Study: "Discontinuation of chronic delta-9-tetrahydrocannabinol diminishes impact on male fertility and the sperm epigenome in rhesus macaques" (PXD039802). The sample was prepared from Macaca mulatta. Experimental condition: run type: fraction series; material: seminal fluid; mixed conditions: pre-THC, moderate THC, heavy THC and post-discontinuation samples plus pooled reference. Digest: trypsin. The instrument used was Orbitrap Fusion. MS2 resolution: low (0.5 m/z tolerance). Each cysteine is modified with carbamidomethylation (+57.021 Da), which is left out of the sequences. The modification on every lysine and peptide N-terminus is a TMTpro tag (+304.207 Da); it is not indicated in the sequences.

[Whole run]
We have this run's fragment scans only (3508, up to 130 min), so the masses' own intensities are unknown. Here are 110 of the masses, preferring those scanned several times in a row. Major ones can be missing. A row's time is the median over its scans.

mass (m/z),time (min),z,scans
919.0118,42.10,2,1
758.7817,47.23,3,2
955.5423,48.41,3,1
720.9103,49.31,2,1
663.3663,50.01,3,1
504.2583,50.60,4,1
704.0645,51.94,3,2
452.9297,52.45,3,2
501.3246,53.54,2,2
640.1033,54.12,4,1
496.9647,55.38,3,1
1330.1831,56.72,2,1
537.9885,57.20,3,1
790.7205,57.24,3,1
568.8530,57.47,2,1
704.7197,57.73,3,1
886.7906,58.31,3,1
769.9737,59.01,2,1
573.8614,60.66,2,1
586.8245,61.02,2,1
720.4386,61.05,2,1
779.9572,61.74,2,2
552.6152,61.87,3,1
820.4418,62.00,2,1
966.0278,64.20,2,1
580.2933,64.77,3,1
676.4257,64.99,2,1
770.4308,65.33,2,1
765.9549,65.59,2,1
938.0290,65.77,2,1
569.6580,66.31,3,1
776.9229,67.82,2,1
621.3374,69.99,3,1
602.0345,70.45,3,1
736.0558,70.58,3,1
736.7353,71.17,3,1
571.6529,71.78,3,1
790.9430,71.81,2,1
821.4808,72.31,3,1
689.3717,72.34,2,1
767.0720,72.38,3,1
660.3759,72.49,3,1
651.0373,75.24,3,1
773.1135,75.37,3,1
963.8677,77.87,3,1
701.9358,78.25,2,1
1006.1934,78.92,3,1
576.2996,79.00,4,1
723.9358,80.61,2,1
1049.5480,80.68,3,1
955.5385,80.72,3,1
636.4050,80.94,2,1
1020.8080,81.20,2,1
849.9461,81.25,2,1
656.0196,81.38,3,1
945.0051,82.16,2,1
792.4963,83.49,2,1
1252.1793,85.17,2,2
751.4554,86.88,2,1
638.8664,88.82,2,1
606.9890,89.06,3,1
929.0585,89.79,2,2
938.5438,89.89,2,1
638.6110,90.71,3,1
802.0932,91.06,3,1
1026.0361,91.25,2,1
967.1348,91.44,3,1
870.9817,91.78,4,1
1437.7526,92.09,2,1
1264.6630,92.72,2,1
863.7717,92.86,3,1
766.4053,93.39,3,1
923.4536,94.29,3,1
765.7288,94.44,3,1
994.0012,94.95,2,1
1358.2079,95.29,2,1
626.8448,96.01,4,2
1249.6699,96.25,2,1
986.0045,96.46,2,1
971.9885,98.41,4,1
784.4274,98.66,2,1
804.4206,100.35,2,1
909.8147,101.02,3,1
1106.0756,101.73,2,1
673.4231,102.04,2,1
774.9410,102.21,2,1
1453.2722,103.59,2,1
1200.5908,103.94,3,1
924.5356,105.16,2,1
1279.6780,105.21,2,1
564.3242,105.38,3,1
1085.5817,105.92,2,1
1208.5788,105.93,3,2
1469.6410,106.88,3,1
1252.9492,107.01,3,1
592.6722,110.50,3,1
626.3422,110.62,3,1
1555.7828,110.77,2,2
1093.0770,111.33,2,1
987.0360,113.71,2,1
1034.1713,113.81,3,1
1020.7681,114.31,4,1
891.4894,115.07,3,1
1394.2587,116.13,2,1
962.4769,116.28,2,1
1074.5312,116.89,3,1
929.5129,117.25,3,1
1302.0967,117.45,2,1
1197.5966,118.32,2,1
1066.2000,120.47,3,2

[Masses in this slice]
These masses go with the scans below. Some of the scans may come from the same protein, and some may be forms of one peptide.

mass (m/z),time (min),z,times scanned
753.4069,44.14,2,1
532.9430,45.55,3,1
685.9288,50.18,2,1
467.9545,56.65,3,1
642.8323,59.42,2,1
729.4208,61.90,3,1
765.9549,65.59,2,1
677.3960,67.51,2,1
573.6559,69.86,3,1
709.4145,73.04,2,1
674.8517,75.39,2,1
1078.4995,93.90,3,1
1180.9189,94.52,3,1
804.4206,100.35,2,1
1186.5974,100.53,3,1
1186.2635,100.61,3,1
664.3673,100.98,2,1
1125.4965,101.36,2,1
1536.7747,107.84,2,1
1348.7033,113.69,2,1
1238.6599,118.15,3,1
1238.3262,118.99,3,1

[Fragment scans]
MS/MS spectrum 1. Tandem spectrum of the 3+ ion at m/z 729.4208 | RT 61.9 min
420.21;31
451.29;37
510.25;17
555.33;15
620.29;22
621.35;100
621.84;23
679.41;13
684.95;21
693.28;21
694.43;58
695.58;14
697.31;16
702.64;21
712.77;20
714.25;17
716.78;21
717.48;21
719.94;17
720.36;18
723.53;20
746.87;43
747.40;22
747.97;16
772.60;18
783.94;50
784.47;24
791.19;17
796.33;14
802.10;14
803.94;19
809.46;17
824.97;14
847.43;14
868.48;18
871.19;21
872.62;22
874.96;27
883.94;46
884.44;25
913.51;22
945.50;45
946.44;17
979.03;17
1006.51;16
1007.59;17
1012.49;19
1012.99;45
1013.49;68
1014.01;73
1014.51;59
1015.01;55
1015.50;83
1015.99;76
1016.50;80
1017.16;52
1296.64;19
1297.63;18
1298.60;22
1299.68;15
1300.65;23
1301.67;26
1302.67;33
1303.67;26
Ion assignments:
451.29 → y1
694.43 → y3
809.46 → y4
621.35 → y5++
783.94 → y8++
883.94 → y10++
420.21 → b1
620.29 → b3
717.48 → b4
945.50 → b6
746.87 → b8++
803.94 → b9++
868.48 → b10++
723.53 → precursor-H2O+++
695.58 → y3 13C
946.44 → b6 13C
Best candidate: DSLPLDKDNEK
Reliability: 99%
Runners-up: nothing close

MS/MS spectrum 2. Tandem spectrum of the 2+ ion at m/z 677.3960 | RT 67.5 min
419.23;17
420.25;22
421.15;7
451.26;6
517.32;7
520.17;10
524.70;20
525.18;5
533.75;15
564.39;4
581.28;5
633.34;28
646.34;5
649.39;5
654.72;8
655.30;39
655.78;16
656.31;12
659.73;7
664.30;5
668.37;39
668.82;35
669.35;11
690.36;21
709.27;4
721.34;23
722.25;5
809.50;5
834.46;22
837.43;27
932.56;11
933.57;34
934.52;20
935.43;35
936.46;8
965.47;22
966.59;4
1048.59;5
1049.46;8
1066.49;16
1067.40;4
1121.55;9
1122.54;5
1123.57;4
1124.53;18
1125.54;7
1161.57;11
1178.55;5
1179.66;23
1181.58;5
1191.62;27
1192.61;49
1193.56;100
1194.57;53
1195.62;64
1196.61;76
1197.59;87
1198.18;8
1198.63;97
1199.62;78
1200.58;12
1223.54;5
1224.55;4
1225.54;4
Ion assignments:
517.32 → y4
664.30 → y5
721.34 → y6
834.46 → y7
935.43 → y8
419.23 → b1
520.17 → b2
633.34 → b3
690.36 → b4
837.43 → b5
965.47 → b6
1066.49 → b7
1179.66 → b8
646.34 → y5-H2O
1048.59 → b7-H2O
1049.46 → b7-NH3
1161.57 → b8-H2O
809.50 → a5
668.37 → precursor-H2O++
722.25 → y6 13C
936.46 → y8 13C
966.59 → b6 13C
1067.40 → b7 13C
Best candidate: NTLGFQTLR
Reliability: 99%
Runners-up: nothing close

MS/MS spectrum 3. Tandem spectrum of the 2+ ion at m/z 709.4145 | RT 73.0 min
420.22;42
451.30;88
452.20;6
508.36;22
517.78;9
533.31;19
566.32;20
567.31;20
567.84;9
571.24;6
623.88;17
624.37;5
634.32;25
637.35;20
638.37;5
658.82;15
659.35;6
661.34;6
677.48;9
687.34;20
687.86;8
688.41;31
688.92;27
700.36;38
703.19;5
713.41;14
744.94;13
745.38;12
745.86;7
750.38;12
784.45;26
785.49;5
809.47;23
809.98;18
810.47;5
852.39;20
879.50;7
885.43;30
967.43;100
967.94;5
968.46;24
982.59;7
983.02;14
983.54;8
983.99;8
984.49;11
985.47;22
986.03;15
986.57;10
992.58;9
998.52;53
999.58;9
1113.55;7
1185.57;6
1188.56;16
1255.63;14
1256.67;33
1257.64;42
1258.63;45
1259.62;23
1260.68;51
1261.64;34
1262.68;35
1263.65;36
Ion assignments:
451.30 → y1
566.32 → y2
713.41 → y3
784.45 → y4
885.43 → y5
998.52 → y6
420.22 → b1
533.31 → b2
634.32 → b3
852.39 → b5
967.43 → b6
687.34 → b4-H2O
700.36 → precursor-H2O++
452.20 → y1 13C
785.49 → y4 13C
999.58 → y6 13C
Best candidate: DLTAFDK
Reliability: 99%
Runners-up: nothing close

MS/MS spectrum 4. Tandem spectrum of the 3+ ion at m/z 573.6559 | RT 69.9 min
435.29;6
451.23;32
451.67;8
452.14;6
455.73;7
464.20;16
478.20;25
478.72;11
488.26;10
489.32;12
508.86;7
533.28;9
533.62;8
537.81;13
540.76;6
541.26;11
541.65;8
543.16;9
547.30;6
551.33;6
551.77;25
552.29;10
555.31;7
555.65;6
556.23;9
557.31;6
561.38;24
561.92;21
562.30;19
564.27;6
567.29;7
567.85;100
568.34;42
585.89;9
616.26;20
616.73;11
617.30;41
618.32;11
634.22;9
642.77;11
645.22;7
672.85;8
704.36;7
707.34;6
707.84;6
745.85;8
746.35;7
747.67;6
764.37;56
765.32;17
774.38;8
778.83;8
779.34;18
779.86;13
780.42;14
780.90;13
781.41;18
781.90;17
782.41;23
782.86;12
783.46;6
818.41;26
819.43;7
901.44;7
Ion assignments:
488.26 → y4
764.37 → y6
901.44 → y7
451.23 → y7++
489.32 → b2
704.36 → b4
818.41 → b5
478.20 → b6++
616.73 → b8++
746.35 → y6-H2O
551.77 → y9++ or b7++
617.30 → y5 or b3
672.85 → b9++ or y11++
567.85 → precursor-H2O+++
765.32 → y6 13C
819.43 → b5 13C
Best candidate: ALQSNHFELSLR
Reliability: 99%
Runners-up: nothing close

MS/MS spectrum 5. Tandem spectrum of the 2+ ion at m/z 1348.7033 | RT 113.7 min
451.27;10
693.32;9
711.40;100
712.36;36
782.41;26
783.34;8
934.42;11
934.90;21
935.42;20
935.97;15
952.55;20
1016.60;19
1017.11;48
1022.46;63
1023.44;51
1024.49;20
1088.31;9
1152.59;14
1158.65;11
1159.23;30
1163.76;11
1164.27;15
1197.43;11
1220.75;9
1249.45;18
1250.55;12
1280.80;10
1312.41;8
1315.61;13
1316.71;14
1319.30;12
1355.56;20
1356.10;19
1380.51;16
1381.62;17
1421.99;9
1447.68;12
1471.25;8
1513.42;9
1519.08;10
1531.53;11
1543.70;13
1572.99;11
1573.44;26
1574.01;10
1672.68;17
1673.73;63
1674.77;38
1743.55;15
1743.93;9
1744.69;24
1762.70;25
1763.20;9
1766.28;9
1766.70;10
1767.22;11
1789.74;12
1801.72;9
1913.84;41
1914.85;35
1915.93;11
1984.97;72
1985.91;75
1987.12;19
Ion assignments: no ion series assigned
Best candidate: none found

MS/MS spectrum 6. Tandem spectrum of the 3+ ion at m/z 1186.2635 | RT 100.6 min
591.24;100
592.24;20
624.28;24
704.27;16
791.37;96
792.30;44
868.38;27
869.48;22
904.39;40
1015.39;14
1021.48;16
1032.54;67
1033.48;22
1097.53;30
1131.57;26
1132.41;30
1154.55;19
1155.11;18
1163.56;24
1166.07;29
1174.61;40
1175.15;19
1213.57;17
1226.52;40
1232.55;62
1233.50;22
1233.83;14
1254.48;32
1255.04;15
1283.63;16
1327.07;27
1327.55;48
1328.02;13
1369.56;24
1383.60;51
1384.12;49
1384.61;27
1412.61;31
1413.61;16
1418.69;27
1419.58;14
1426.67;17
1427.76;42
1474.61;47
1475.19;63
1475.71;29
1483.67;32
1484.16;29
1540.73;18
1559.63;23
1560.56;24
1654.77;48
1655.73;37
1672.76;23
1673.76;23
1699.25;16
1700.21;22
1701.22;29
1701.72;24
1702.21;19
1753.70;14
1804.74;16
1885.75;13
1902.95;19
Ion assignments:
591.24 → y5
704.27 → y6
791.37 → y7
904.39 → y8
1032.54 → y9
1131.57 → y10
1232.55 → y11
1369.56 → y12
1426.67 → y13
1540.73 → y14
1654.77 → y15
1753.70 → y16
1166.07 → y21++
868.38 → b5
1097.53 → b7
1226.52 → b8
1283.63 → b9
1412.61 → b10
1559.63 → b11
1672.76 → b12
1902.95 → b14
1213.57 → b19++
1327.55 → b21++
1383.60 → b22++
1483.67 → b24++
1015.39 → y9-NH3
1154.55 → b18-NH3++ or b18-H2O++
1418.69 → b23-NH3++ or b23-H2O++
592.24 → y5 13C
792.30 → y7 13C
1033.48 → y9 13C
1233.50 → y11 13C
1413.61 → b10 13C
1560.56 → b11 13C
1655.73 → y15 13C
1673.76 → b12 13C
Best candidate: LTGYETQEGEFLMVNNGHTVQISLPSTMR
Reliability: 99%
Runners-up: nothing close

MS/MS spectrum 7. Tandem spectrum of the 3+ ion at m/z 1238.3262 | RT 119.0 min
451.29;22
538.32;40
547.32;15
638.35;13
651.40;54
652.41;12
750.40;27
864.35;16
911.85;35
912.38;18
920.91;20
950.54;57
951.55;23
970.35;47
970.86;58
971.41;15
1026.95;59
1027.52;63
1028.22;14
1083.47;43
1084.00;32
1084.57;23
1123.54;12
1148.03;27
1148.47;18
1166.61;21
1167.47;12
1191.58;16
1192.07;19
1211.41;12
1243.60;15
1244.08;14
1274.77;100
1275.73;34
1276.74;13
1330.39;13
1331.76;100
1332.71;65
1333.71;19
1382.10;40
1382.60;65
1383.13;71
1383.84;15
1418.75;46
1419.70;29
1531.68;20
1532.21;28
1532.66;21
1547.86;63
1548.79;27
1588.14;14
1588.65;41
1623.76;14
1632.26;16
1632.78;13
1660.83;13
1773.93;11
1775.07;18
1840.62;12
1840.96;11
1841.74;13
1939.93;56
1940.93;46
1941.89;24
Ion assignments:
451.29 → y1
538.32 → y2
651.40 → y3
750.40 → y4
950.54 → y6
1274.77 → y9
638.35 → y9++
1331.76 → y10
1418.75 → y11
1547.86 → y12
1660.83 → y13
1773.93 → y14
547.32 → b2
1166.61 → b8
864.35 → b13++
920.91 → b14++
1939.93 → b15
970.86 → b15++
1026.95 → b16++
1083.47 → b17++
1148.03 → b18++
1192.07 → b19++
1382.60 → b23++
1532.21 → b26++
1588.65 → b27++
1632.26 → b28++
911.85 → b14-H2O++
652.41 → y3 13C
951.55 → y6 13C
1167.47 → b8 13C
1275.73 → y9 13C
1419.70 → y11 13C
1548.79 → y12 13C
1940.93 → b15 13C
Best candidate: EISCDSGLGCQDTLVLIESGPQVSLVLSK
Reliability: 99%
Runners-up: nothing close

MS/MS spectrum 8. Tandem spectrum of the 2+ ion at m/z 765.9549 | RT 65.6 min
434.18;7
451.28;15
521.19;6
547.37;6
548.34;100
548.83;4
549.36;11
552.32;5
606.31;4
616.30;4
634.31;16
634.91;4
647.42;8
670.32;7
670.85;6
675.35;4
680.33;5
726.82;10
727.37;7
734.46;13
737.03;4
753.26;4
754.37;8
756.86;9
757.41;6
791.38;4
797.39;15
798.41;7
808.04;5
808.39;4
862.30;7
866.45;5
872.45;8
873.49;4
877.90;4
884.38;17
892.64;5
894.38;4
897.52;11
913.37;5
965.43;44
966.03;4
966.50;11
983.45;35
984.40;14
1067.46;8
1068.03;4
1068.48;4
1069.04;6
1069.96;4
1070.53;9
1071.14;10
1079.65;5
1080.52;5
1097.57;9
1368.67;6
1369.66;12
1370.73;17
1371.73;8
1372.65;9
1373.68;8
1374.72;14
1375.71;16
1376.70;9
Ion assignments:
451.28 → y1
548.34 → y2
647.42 → y3
734.46 → y4
897.52 → y5
1097.57 → y7
434.18 → b1
521.19 → b2
634.31 → b3
797.39 → b4
884.38 → b5
983.45 → b6
1080.52 → b7
1079.65 → y7-H2O
616.30 → b3-H2O
866.45 → b5-H2O
965.43 → b6-H2O
606.31 → a3
756.86 → precursor-H2O++
798.41 → b4 13C
984.40 → b6 13C
Best candidate: ESIYSVPK
Reliability: 99%
Runners-up: nothing close

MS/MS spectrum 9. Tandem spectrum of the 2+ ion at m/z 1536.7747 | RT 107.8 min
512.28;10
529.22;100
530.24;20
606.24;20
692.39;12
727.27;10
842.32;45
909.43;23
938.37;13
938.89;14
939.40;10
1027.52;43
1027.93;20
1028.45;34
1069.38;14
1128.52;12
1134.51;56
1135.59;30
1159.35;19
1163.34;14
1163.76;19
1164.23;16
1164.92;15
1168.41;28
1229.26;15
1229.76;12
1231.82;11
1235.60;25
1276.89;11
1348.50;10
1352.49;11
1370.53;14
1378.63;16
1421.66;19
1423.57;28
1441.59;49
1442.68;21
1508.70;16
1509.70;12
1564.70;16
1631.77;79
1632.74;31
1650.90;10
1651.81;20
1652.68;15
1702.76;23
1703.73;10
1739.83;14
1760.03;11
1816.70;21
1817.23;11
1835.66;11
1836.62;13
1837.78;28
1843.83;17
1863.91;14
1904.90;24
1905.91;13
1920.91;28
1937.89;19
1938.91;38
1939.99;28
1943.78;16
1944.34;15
Ion assignments:
529.22 → y5
909.43 → y9
1134.51 → y11
1235.60 → y12
1421.66 → y13
1631.77 → y15
1702.76 → y16
1904.90 → y18
727.27 → b3
842.32 → b4
1069.38 → b6
1168.41 → b7
1370.53 → b9
1441.59 → b10
1651.81 → b12
1837.78 → b13
1938.91 → b14
512.28 → y5-NH3
938.37 → b5-H2O
1352.49 → b9-H2O
1423.57 → b10-H2O
1920.91 → b14-H2O
530.24 → y5 13C
1135.59 → y11 13C
1442.68 → b10 13C
1632.74 → y15 13C
1652.68 → b12 13C
1703.73 → y16 13C
1905.91 → y18 13C
1939.99 → b14 13C
Best candidate: DFCN[Deamidated]NLVTTAPLWTPQPPADPGSLR
Reliability: 80%
Runners-up: DFCNN[Deamidated]LVTTAPLWTPQPPADPGSLR [5%]
Same sequence; the site is what is uncertain.

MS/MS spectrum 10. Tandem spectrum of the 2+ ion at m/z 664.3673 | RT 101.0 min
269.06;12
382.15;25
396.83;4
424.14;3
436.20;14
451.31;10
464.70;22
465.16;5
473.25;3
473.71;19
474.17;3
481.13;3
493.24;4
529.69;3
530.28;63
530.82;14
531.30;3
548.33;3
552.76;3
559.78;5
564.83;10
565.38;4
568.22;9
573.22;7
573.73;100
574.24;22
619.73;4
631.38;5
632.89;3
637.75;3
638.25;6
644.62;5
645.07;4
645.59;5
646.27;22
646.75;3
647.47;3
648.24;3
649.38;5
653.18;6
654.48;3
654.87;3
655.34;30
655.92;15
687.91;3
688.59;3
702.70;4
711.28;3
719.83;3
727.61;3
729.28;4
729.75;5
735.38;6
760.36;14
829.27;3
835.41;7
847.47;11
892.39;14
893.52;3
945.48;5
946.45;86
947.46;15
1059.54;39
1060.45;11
Ion assignments:
269.06 → y2
382.15 → y3
481.13 → y4
568.22 → y5
835.41 → y8
892.39 → y9
436.20 → b1
493.24 → b2
760.36 → b5
847.47 → b6
946.45 → b7
1059.54 → b8
465.16 → a2
655.34 → precursor-H2O++
893.52 → y9 13C
947.46 → b7 13C
1060.45 → b8 13C
Best candidate: MGPGLSVLSY
Reliability: 99%
Runners-up: nothing close

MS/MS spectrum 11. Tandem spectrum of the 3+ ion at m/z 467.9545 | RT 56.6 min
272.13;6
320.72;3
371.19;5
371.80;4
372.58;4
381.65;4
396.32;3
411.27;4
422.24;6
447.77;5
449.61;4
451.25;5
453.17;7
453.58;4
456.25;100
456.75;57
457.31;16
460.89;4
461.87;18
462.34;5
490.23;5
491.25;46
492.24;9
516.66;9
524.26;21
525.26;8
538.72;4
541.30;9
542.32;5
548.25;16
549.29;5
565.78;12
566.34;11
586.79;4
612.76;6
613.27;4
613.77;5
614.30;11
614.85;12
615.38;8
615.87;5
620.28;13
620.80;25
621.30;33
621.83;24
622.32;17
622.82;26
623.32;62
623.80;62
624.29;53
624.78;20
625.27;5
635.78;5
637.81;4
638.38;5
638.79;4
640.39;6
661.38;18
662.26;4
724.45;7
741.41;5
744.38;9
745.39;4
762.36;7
Ion assignments:
272.13 → y2
541.30 → y4
640.39 → y5
741.41 → y6
456.25 → y8++
491.25 → b2
548.25 → b3
661.38 → b4
762.36 → b5
565.78 → b8++
614.85 → b9++
524.26 → y4-NH3
744.38 → b5-H2O
492.24 → b2 13C
525.26 → y4-NH3 13C
549.29 → b3 13C
662.26 → b4 13C
745.39 → b5-H2O 13C
Best candidate: ADGLTVLRPR
Reliability: 99%
Runners-up: nothing close

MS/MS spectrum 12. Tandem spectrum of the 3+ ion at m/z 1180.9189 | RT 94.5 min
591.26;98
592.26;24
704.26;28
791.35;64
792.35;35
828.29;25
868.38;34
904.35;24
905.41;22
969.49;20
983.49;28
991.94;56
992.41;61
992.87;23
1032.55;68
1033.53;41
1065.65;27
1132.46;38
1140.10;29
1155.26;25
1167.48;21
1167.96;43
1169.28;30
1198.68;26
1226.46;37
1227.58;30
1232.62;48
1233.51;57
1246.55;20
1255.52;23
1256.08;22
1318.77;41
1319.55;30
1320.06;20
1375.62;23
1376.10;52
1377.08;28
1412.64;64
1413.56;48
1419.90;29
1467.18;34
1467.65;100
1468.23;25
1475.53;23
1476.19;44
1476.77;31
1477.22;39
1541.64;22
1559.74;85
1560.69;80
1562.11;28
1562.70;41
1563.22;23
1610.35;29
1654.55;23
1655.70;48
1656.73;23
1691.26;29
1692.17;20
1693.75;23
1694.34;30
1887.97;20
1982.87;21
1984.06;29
Ion assignments:
591.26 → y5
704.26 → y6
791.35 → y7
904.35 → y8
1032.55 → y9
1232.62 → y11
828.29 → y15++
1562.70 → y28++
868.38 → b5
969.49 → b6
1226.46 → b8
1412.64 → b10
1559.74 → b11
1155.26 → b18++
1376.10 → b22++
1476.19 → b24++
1541.64 → b11-H2O
1982.87 → b15-H2O
1198.68 → a8
991.94 → y18++ or b15-H2O++
1246.55 → b20-NH3++ or b20-H2O++
1255.52 → b20++ or a9
592.26 → y5 13C
792.35 → y7 13C
1033.53 → y9 13C
1227.58 → b8 13C
1413.56 → b10 13C
1560.69 → b11 13C
1984.06 → b15-H2O 13C
Best candidate: LTGYETQEGEFPMVNNGHTVQISLPSTMR
Reliability: 99%
Runners-up: nothing close

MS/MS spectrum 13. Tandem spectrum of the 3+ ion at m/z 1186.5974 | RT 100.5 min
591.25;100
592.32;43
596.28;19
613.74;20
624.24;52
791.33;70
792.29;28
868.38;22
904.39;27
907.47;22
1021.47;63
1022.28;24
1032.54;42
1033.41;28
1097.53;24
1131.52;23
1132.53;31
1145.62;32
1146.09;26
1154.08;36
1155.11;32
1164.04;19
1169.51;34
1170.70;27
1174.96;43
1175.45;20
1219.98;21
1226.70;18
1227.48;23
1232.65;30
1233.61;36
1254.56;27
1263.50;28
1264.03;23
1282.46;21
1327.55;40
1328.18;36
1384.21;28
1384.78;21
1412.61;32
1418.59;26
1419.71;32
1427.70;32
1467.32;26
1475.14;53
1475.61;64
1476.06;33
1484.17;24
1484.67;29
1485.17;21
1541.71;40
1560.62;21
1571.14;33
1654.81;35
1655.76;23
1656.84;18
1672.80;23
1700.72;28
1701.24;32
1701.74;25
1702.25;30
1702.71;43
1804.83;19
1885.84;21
Compared with scan 6, this peptide measures about 1.00 Da heavier. The peaks in common include that scan's b12, b21++, y5, y7, y8, y9, y10 and y11.
Ion assignments:
591.25 → y5
791.33 → y7
904.39 → y8
1032.54 → y9
1131.52 → y10
1232.65 → y11
1541.71 → y14
1885.84 → y17
1571.14 → y28++
868.38 → b5
1097.53 → b7
1226.70 → b8
613.74 → b8++
1412.61 → b10
1672.80 → b12
1164.04 → b18++
1263.50 → b20++
1327.55 → b21++
1384.21 → b22++
1427.70 → b23++
1484.67 → b24++
1654.81 → b12-H2O
1254.56 → b20-H2O++
1418.59 → b23-H2O++
1475.14 → b24-H2O++
592.32 → y5 13C
792.29 → y7 13C
1033.41 → y9 13C
Best candidate: LTGYETQEGEFLMVNN[Deamidated]GHTVQISLPSTMR
Reliability: 80%
Runners-up: LTGYETQEGEFLMVN[Deamidated]NGHTVQISLPSTMR [5%]
Same sequence; the site is what is uncertain.

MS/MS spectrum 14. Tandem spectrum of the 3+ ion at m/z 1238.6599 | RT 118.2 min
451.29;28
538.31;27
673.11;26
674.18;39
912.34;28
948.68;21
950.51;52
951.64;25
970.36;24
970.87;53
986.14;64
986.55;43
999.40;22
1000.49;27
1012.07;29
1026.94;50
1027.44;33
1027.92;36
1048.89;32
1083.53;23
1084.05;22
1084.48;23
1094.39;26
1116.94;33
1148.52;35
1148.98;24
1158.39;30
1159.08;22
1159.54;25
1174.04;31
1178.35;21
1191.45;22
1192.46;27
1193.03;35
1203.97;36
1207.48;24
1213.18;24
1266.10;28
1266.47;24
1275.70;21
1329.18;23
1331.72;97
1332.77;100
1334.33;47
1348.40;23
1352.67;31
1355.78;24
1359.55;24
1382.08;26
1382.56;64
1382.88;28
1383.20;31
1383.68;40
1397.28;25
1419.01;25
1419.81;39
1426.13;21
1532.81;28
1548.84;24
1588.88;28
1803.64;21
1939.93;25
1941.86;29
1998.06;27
Against scan 7, the neutral mass is about 1.00 Da heavier. Shared peaks include that scan's b15++, b16++, b17++, b23++, b27++, y1, y2 and y6.
Ion assignments:
451.29 → y1
538.31 → y2
950.51 → y6
1275.70 → y9
1332.77 → y10
1419.81 → y11
1548.84 → y12
1331.72 → y22++
1359.55 → y23++
1939.93 → b15
970.87 → b15++
1026.94 → b16++
1083.53 → b17++
1191.45 → b19++
1382.56 → b23++
1426.13 → b24++
1588.88 → b27++
1148.52 → b18++ or b8-H2O
951.64 → y6 13C
Best candidate: EISCDSGLGCQDTLVLIESGPQ[Deamidated]VSLVLSK
Reliability: 75%
Runners-up: EISCDSGLGCQDTLVLIESGPQVSLVLSK at M+1 [10%]
Either deamidation, or the instrument picked a heavier isotope.

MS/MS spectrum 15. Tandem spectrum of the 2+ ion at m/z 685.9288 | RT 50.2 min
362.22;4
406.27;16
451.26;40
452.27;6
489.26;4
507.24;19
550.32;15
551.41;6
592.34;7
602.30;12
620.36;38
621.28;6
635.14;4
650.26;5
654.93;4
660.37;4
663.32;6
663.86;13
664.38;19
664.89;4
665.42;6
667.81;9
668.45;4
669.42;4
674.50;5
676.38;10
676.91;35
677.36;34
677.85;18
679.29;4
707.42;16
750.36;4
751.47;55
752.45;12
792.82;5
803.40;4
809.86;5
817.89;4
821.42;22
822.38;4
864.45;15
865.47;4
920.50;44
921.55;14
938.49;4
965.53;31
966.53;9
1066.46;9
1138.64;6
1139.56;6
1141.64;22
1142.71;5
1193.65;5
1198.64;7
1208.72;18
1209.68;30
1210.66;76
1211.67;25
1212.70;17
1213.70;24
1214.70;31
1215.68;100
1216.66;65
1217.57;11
Ion assignments:
451.26 → y1
550.32 → y2
664.38 → y3
751.47 → y4
864.45 → y5
965.53 → y6
406.27 → b1
507.24 → b2
620.36 → b3
707.42 → b4
821.42 → b5
920.50 → b6
489.26 → b2-H2O
602.30 → b3-H2O
803.40 → b5-H2O
592.34 → a3
676.91 → precursor-H2O++
452.27 → y1 13C
551.41 → y2 13C
621.28 → b3 13C
752.45 → y4 13C
822.38 → b5 13C
865.47 → y5 13C
921.55 → b6 13C
966.53 → y6 13C
Best candidate: TTISNVK
Reliability: 99%
Runners-up: nothing close

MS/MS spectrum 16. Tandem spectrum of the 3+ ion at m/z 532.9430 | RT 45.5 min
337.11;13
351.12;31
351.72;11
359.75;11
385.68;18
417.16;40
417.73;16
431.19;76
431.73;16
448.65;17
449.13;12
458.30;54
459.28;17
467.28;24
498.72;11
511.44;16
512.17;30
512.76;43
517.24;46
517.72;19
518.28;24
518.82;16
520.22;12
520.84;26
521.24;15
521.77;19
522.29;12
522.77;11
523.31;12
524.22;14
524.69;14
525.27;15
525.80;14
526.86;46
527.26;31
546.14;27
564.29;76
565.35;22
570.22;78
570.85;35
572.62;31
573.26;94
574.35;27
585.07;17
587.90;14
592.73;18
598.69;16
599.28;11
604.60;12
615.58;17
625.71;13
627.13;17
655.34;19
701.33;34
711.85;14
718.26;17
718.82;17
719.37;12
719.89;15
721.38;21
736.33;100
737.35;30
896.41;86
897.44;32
Ion assignments:
458.30 → y4
573.26 → y5
736.33 → y6
896.41 → y7
448.65 → y7++
517.24 → y8++
564.29 → b3
701.33 → b4
351.12 → b4++
431.19 → b5++
512.76 → b6++
570.22 → b7++
598.69 → b8++
655.34 → b9++
711.85 → b10++
526.86 → precursor-H2O+++
459.28 → y4 13C
565.35 → b3 13C
574.35 → y5 13C
737.35 → y6 13C
897.44 → y7 13C
Best candidate: GTTHCYN[Deamidated]GLLR
Reliability: 99%
Runners-up: nothing close

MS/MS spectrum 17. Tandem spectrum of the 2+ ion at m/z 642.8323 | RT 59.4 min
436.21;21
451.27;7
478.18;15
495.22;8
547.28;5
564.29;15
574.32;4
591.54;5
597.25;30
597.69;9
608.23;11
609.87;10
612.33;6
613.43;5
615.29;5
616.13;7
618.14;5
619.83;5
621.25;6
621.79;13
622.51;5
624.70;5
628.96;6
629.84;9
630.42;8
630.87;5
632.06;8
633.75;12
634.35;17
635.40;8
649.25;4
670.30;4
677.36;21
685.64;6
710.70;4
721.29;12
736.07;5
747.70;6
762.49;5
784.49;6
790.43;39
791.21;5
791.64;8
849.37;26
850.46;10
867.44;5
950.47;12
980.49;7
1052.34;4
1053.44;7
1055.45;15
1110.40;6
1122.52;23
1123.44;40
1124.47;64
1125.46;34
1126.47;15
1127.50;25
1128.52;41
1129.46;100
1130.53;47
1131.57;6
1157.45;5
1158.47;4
Ion assignments:
495.22 → y3
608.23 → y4
721.29 → y5
849.37 → y6
436.21 → b1
564.29 → b2
677.36 → b3
790.43 → b4
950.47 → b5
1110.40 → b6
478.18 → y3-NH3
547.28 → b2-NH3
762.49 → a4
633.75 → precursor-H2O++
850.46 → y6 13C
Best candidate: MQIICCR
Reliability: 99%
Runners-up: nothing close

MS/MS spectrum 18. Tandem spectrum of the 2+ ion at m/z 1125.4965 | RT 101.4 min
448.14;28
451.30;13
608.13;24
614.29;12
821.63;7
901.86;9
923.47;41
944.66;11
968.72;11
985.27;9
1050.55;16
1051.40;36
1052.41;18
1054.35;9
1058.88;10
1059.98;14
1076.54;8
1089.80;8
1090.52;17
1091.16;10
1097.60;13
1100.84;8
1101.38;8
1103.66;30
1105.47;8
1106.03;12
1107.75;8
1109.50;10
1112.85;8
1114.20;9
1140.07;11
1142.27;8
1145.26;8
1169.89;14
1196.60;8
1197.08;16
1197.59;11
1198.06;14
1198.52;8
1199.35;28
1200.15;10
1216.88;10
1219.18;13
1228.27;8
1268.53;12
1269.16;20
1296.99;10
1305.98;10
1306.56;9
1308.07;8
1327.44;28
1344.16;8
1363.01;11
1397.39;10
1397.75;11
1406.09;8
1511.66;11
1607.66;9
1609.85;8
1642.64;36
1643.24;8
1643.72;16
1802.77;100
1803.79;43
Ion assignments:
448.14 → y4
608.13 → y5
1142.27 → y9
1199.35 → y10
1327.44 → y11
923.47 → b5
1051.40 → b6
1268.53 → b8
1397.75 → b9
1511.66 → b10
1642.64 → b11
1802.77 → b12
1090.52 → b7-H2O
1052.41 → b6 13C
1803.79 → b12 13C
Best candidate: LQFMVQGCENMCPSMN
Reliability: 99%
Runners-up: nothing close

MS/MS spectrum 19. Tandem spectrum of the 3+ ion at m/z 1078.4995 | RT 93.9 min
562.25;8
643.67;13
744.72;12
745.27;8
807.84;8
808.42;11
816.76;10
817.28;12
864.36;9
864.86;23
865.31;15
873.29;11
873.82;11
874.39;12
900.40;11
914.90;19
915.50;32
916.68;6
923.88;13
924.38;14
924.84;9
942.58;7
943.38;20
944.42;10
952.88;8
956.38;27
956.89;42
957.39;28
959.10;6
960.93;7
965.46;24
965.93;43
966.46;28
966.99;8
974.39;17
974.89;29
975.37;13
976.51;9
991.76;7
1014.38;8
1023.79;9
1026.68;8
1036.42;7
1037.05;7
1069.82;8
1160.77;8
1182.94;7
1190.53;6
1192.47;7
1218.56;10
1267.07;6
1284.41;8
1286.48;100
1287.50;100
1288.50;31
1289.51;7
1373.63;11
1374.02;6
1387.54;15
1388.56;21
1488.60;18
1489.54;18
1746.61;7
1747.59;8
Ion assignments:
1286.48 → y10
643.67 → y10++
1387.54 → y11
1287.50 → y21++
562.25 → b6++
1373.63 → b8
817.28 → b11++
924.38 → b13++
974.89 → b14++
1267.07 → b19++
1023.79 → b23+++
942.58 → b5-H2O
943.38 → b5-NH3
1192.47 → b7-H2O
914.90 → b13-H2O++
965.46 → b14-H2O++
744.72 → y12++ or b9++
864.36 → b12-H2O++ or y15-H2O++
873.29 → y15++ or b12++
1488.60 → y12 or b9
944.42 → b5-NH3 13C
Best candidate: NLQHYYSYDGSLTTPPCTENVHWF
Reliability: 80%
Runners-up: nothing close

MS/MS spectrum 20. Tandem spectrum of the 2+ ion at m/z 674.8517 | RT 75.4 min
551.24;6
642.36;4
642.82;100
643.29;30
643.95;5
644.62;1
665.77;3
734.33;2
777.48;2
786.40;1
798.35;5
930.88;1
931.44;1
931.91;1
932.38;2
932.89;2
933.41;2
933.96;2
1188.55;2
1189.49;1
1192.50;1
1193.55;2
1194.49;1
Ion assignments:
798.35 → y6
551.24 → b2
777.48 → b4
665.77 → precursor-H2O++
Best candidate: MDILSYM[Oxidation]R
Reliability: 90%
Runners-up: nothing close

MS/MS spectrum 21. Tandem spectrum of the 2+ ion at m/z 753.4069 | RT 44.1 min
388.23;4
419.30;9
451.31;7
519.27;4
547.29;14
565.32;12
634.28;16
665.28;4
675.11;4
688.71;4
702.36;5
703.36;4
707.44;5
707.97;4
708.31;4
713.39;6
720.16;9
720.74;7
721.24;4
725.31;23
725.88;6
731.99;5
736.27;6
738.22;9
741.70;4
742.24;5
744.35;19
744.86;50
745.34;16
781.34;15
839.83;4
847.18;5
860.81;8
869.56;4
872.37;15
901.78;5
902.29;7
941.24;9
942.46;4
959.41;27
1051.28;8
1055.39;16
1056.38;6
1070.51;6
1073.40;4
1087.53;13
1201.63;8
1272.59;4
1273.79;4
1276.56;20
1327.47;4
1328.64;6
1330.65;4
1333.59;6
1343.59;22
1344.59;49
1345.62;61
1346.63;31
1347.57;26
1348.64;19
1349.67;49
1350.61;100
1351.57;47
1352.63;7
Ion assignments:
451.31 → y1
565.32 → y2
725.31 → y3
872.37 → y4
959.41 → y5
1087.53 → y6
419.30 → b1
547.29 → b2
634.28 → b3
781.34 → b4
941.24 → b5
1055.39 → b6
1070.51 → y6-NH3
519.27 → a2
744.35 → precursor-H2O++
1056.38 → b6 13C
Best candidate: NQSFCNK
Reliability: 99%
Runners-up: nothing close

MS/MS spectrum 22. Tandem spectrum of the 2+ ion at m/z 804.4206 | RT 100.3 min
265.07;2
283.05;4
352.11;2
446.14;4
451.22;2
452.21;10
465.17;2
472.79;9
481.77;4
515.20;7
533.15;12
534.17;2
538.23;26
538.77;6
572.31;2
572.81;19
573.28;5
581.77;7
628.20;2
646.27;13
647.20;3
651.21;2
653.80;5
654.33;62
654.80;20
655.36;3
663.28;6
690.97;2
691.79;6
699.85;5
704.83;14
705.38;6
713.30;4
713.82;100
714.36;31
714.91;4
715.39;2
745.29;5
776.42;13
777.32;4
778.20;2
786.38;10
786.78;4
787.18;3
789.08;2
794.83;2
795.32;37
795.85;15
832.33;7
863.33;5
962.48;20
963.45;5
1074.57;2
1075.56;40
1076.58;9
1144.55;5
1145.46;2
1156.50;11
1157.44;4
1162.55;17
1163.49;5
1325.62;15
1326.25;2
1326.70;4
Ion assignments:
283.05 → y2
446.14 → y3
533.15 → y4
646.27 → y5
745.29 → y6
832.33 → y7
1156.50 → y11
452.21 → b1
663.28 → b4
776.42 → b5
863.33 → b6
962.48 → b7
1075.56 → b8
1162.55 → b9
1325.62 → b10
265.07 → y2-H2O
515.20 → y4-H2O
628.20 → y5-H2O
1144.55 → b9-H2O
795.32 → precursor-H2O++
534.17 → y4 13C
647.20 → y5 13C
777.32 → b5 13C
963.45 → b7 13C
1076.58 → b8 13C
1145.46 → b9-H2O 13C
1157.44 → y11 13C
1163.49 → b9 13C
Best candidate: M[Oxidation]GPGLSVLSYTY
Reliability: 99%
Runners-up: nothing close

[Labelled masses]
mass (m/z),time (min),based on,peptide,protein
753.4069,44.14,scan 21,NQSFCNK,ACRV1
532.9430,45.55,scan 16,GTTHCYN[Deamidated]GLLR,CD177
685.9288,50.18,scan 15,TTISNVK,GPX3
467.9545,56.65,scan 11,ADGLTVLRPR,Interleukin-1 receptor type 2 (A0A8J8XTE9)
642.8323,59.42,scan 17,MQIICCR,ACRV1
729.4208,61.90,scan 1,DSLPLDKDNEK,Interleukin-1 receptor type 2 (A0A8J8XTE9)
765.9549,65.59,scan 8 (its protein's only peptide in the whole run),ESIYSVPK,SPATA33 (rests on one peptide)
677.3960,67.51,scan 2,NTLGFQTLR,Interleukin-1 receptor type 2 (A0A8J8XTE9)
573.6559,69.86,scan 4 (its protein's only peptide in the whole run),ALQSNHFELSLR,AGRN (rests on one peptide)
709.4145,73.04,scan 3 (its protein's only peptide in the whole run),DLTAFDK,LTA4H (rests on one peptide)
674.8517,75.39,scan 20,MDILSYM[Oxidation]R,GPX3
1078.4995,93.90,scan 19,NLQHYYSYDGSLTTPPCTENVHWF (uncertain),"CA6, if the peptide is right"
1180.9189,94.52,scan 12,LTGYETQEGEFPMVNNGHTVQISLPSTMR,CA6
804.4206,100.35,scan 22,M[Oxidation]GPGLSVLSYTY,CD177
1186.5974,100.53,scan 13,LTGYETQEGEFLMVNN[Deamidated]GHTVQISLPSTMR (site uncertain),a variant or close relative of CA6
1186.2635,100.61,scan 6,LTGYETQEGEFLMVNNGHTVQISLPSTMR,a variant or close relative of CA6
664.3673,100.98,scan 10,MGPGLSVLSY,CD177
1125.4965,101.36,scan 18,LQFMVQGCENMCPSMN,ACRV1
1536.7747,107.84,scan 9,DFCN[Deamidated]NLVTTAPLWTPQPPADPGSLR (site uncertain),CD177
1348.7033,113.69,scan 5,not assigned,-
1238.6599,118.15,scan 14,EISCDSGLGCQDTLVLIESGPQ[Deamidated]VSLVLSK (uncertain),"CD177, if the peptide is right"
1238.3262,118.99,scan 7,EISCDSGLGCQDTLVLIESGPQVSLVLSK,CD177

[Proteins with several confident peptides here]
- Scans 1, 2 and 11: 3 peptides of Interleukin-1 receptor type 2 (EGK_05626, A0A8J8XTE9). These scans cover residues 172-182, 330-338 and 380-389 of its 398 residues.
- Scans 6, 12 and 13: 2 peptides of Carbonic anhydrase (CA6, F7GGG0) or of its close relatives. Scan 19 may belong here too.
- Scans 7, 9, 10, 16 and 22: 5 peptides of CD177 molecule (CD177, F7H098). These scans cover residues 115-126, 132-156, 178-188 and 259-287 of its 424 residues. Scan 14 may belong here too.
- Scans 15 and 20: 2 peptides of Glutathione peroxidase (GPX3, A0A1D5QUU6). These scans cover residues 201-215 of its 225 residues.
- Scans 17, 18 and 21: 3 peptides of Acrosomal vesicle protein 1 (ACRV1, F6VYA2). These scans cover residues 248-263 and 271-284 of its 285 residues.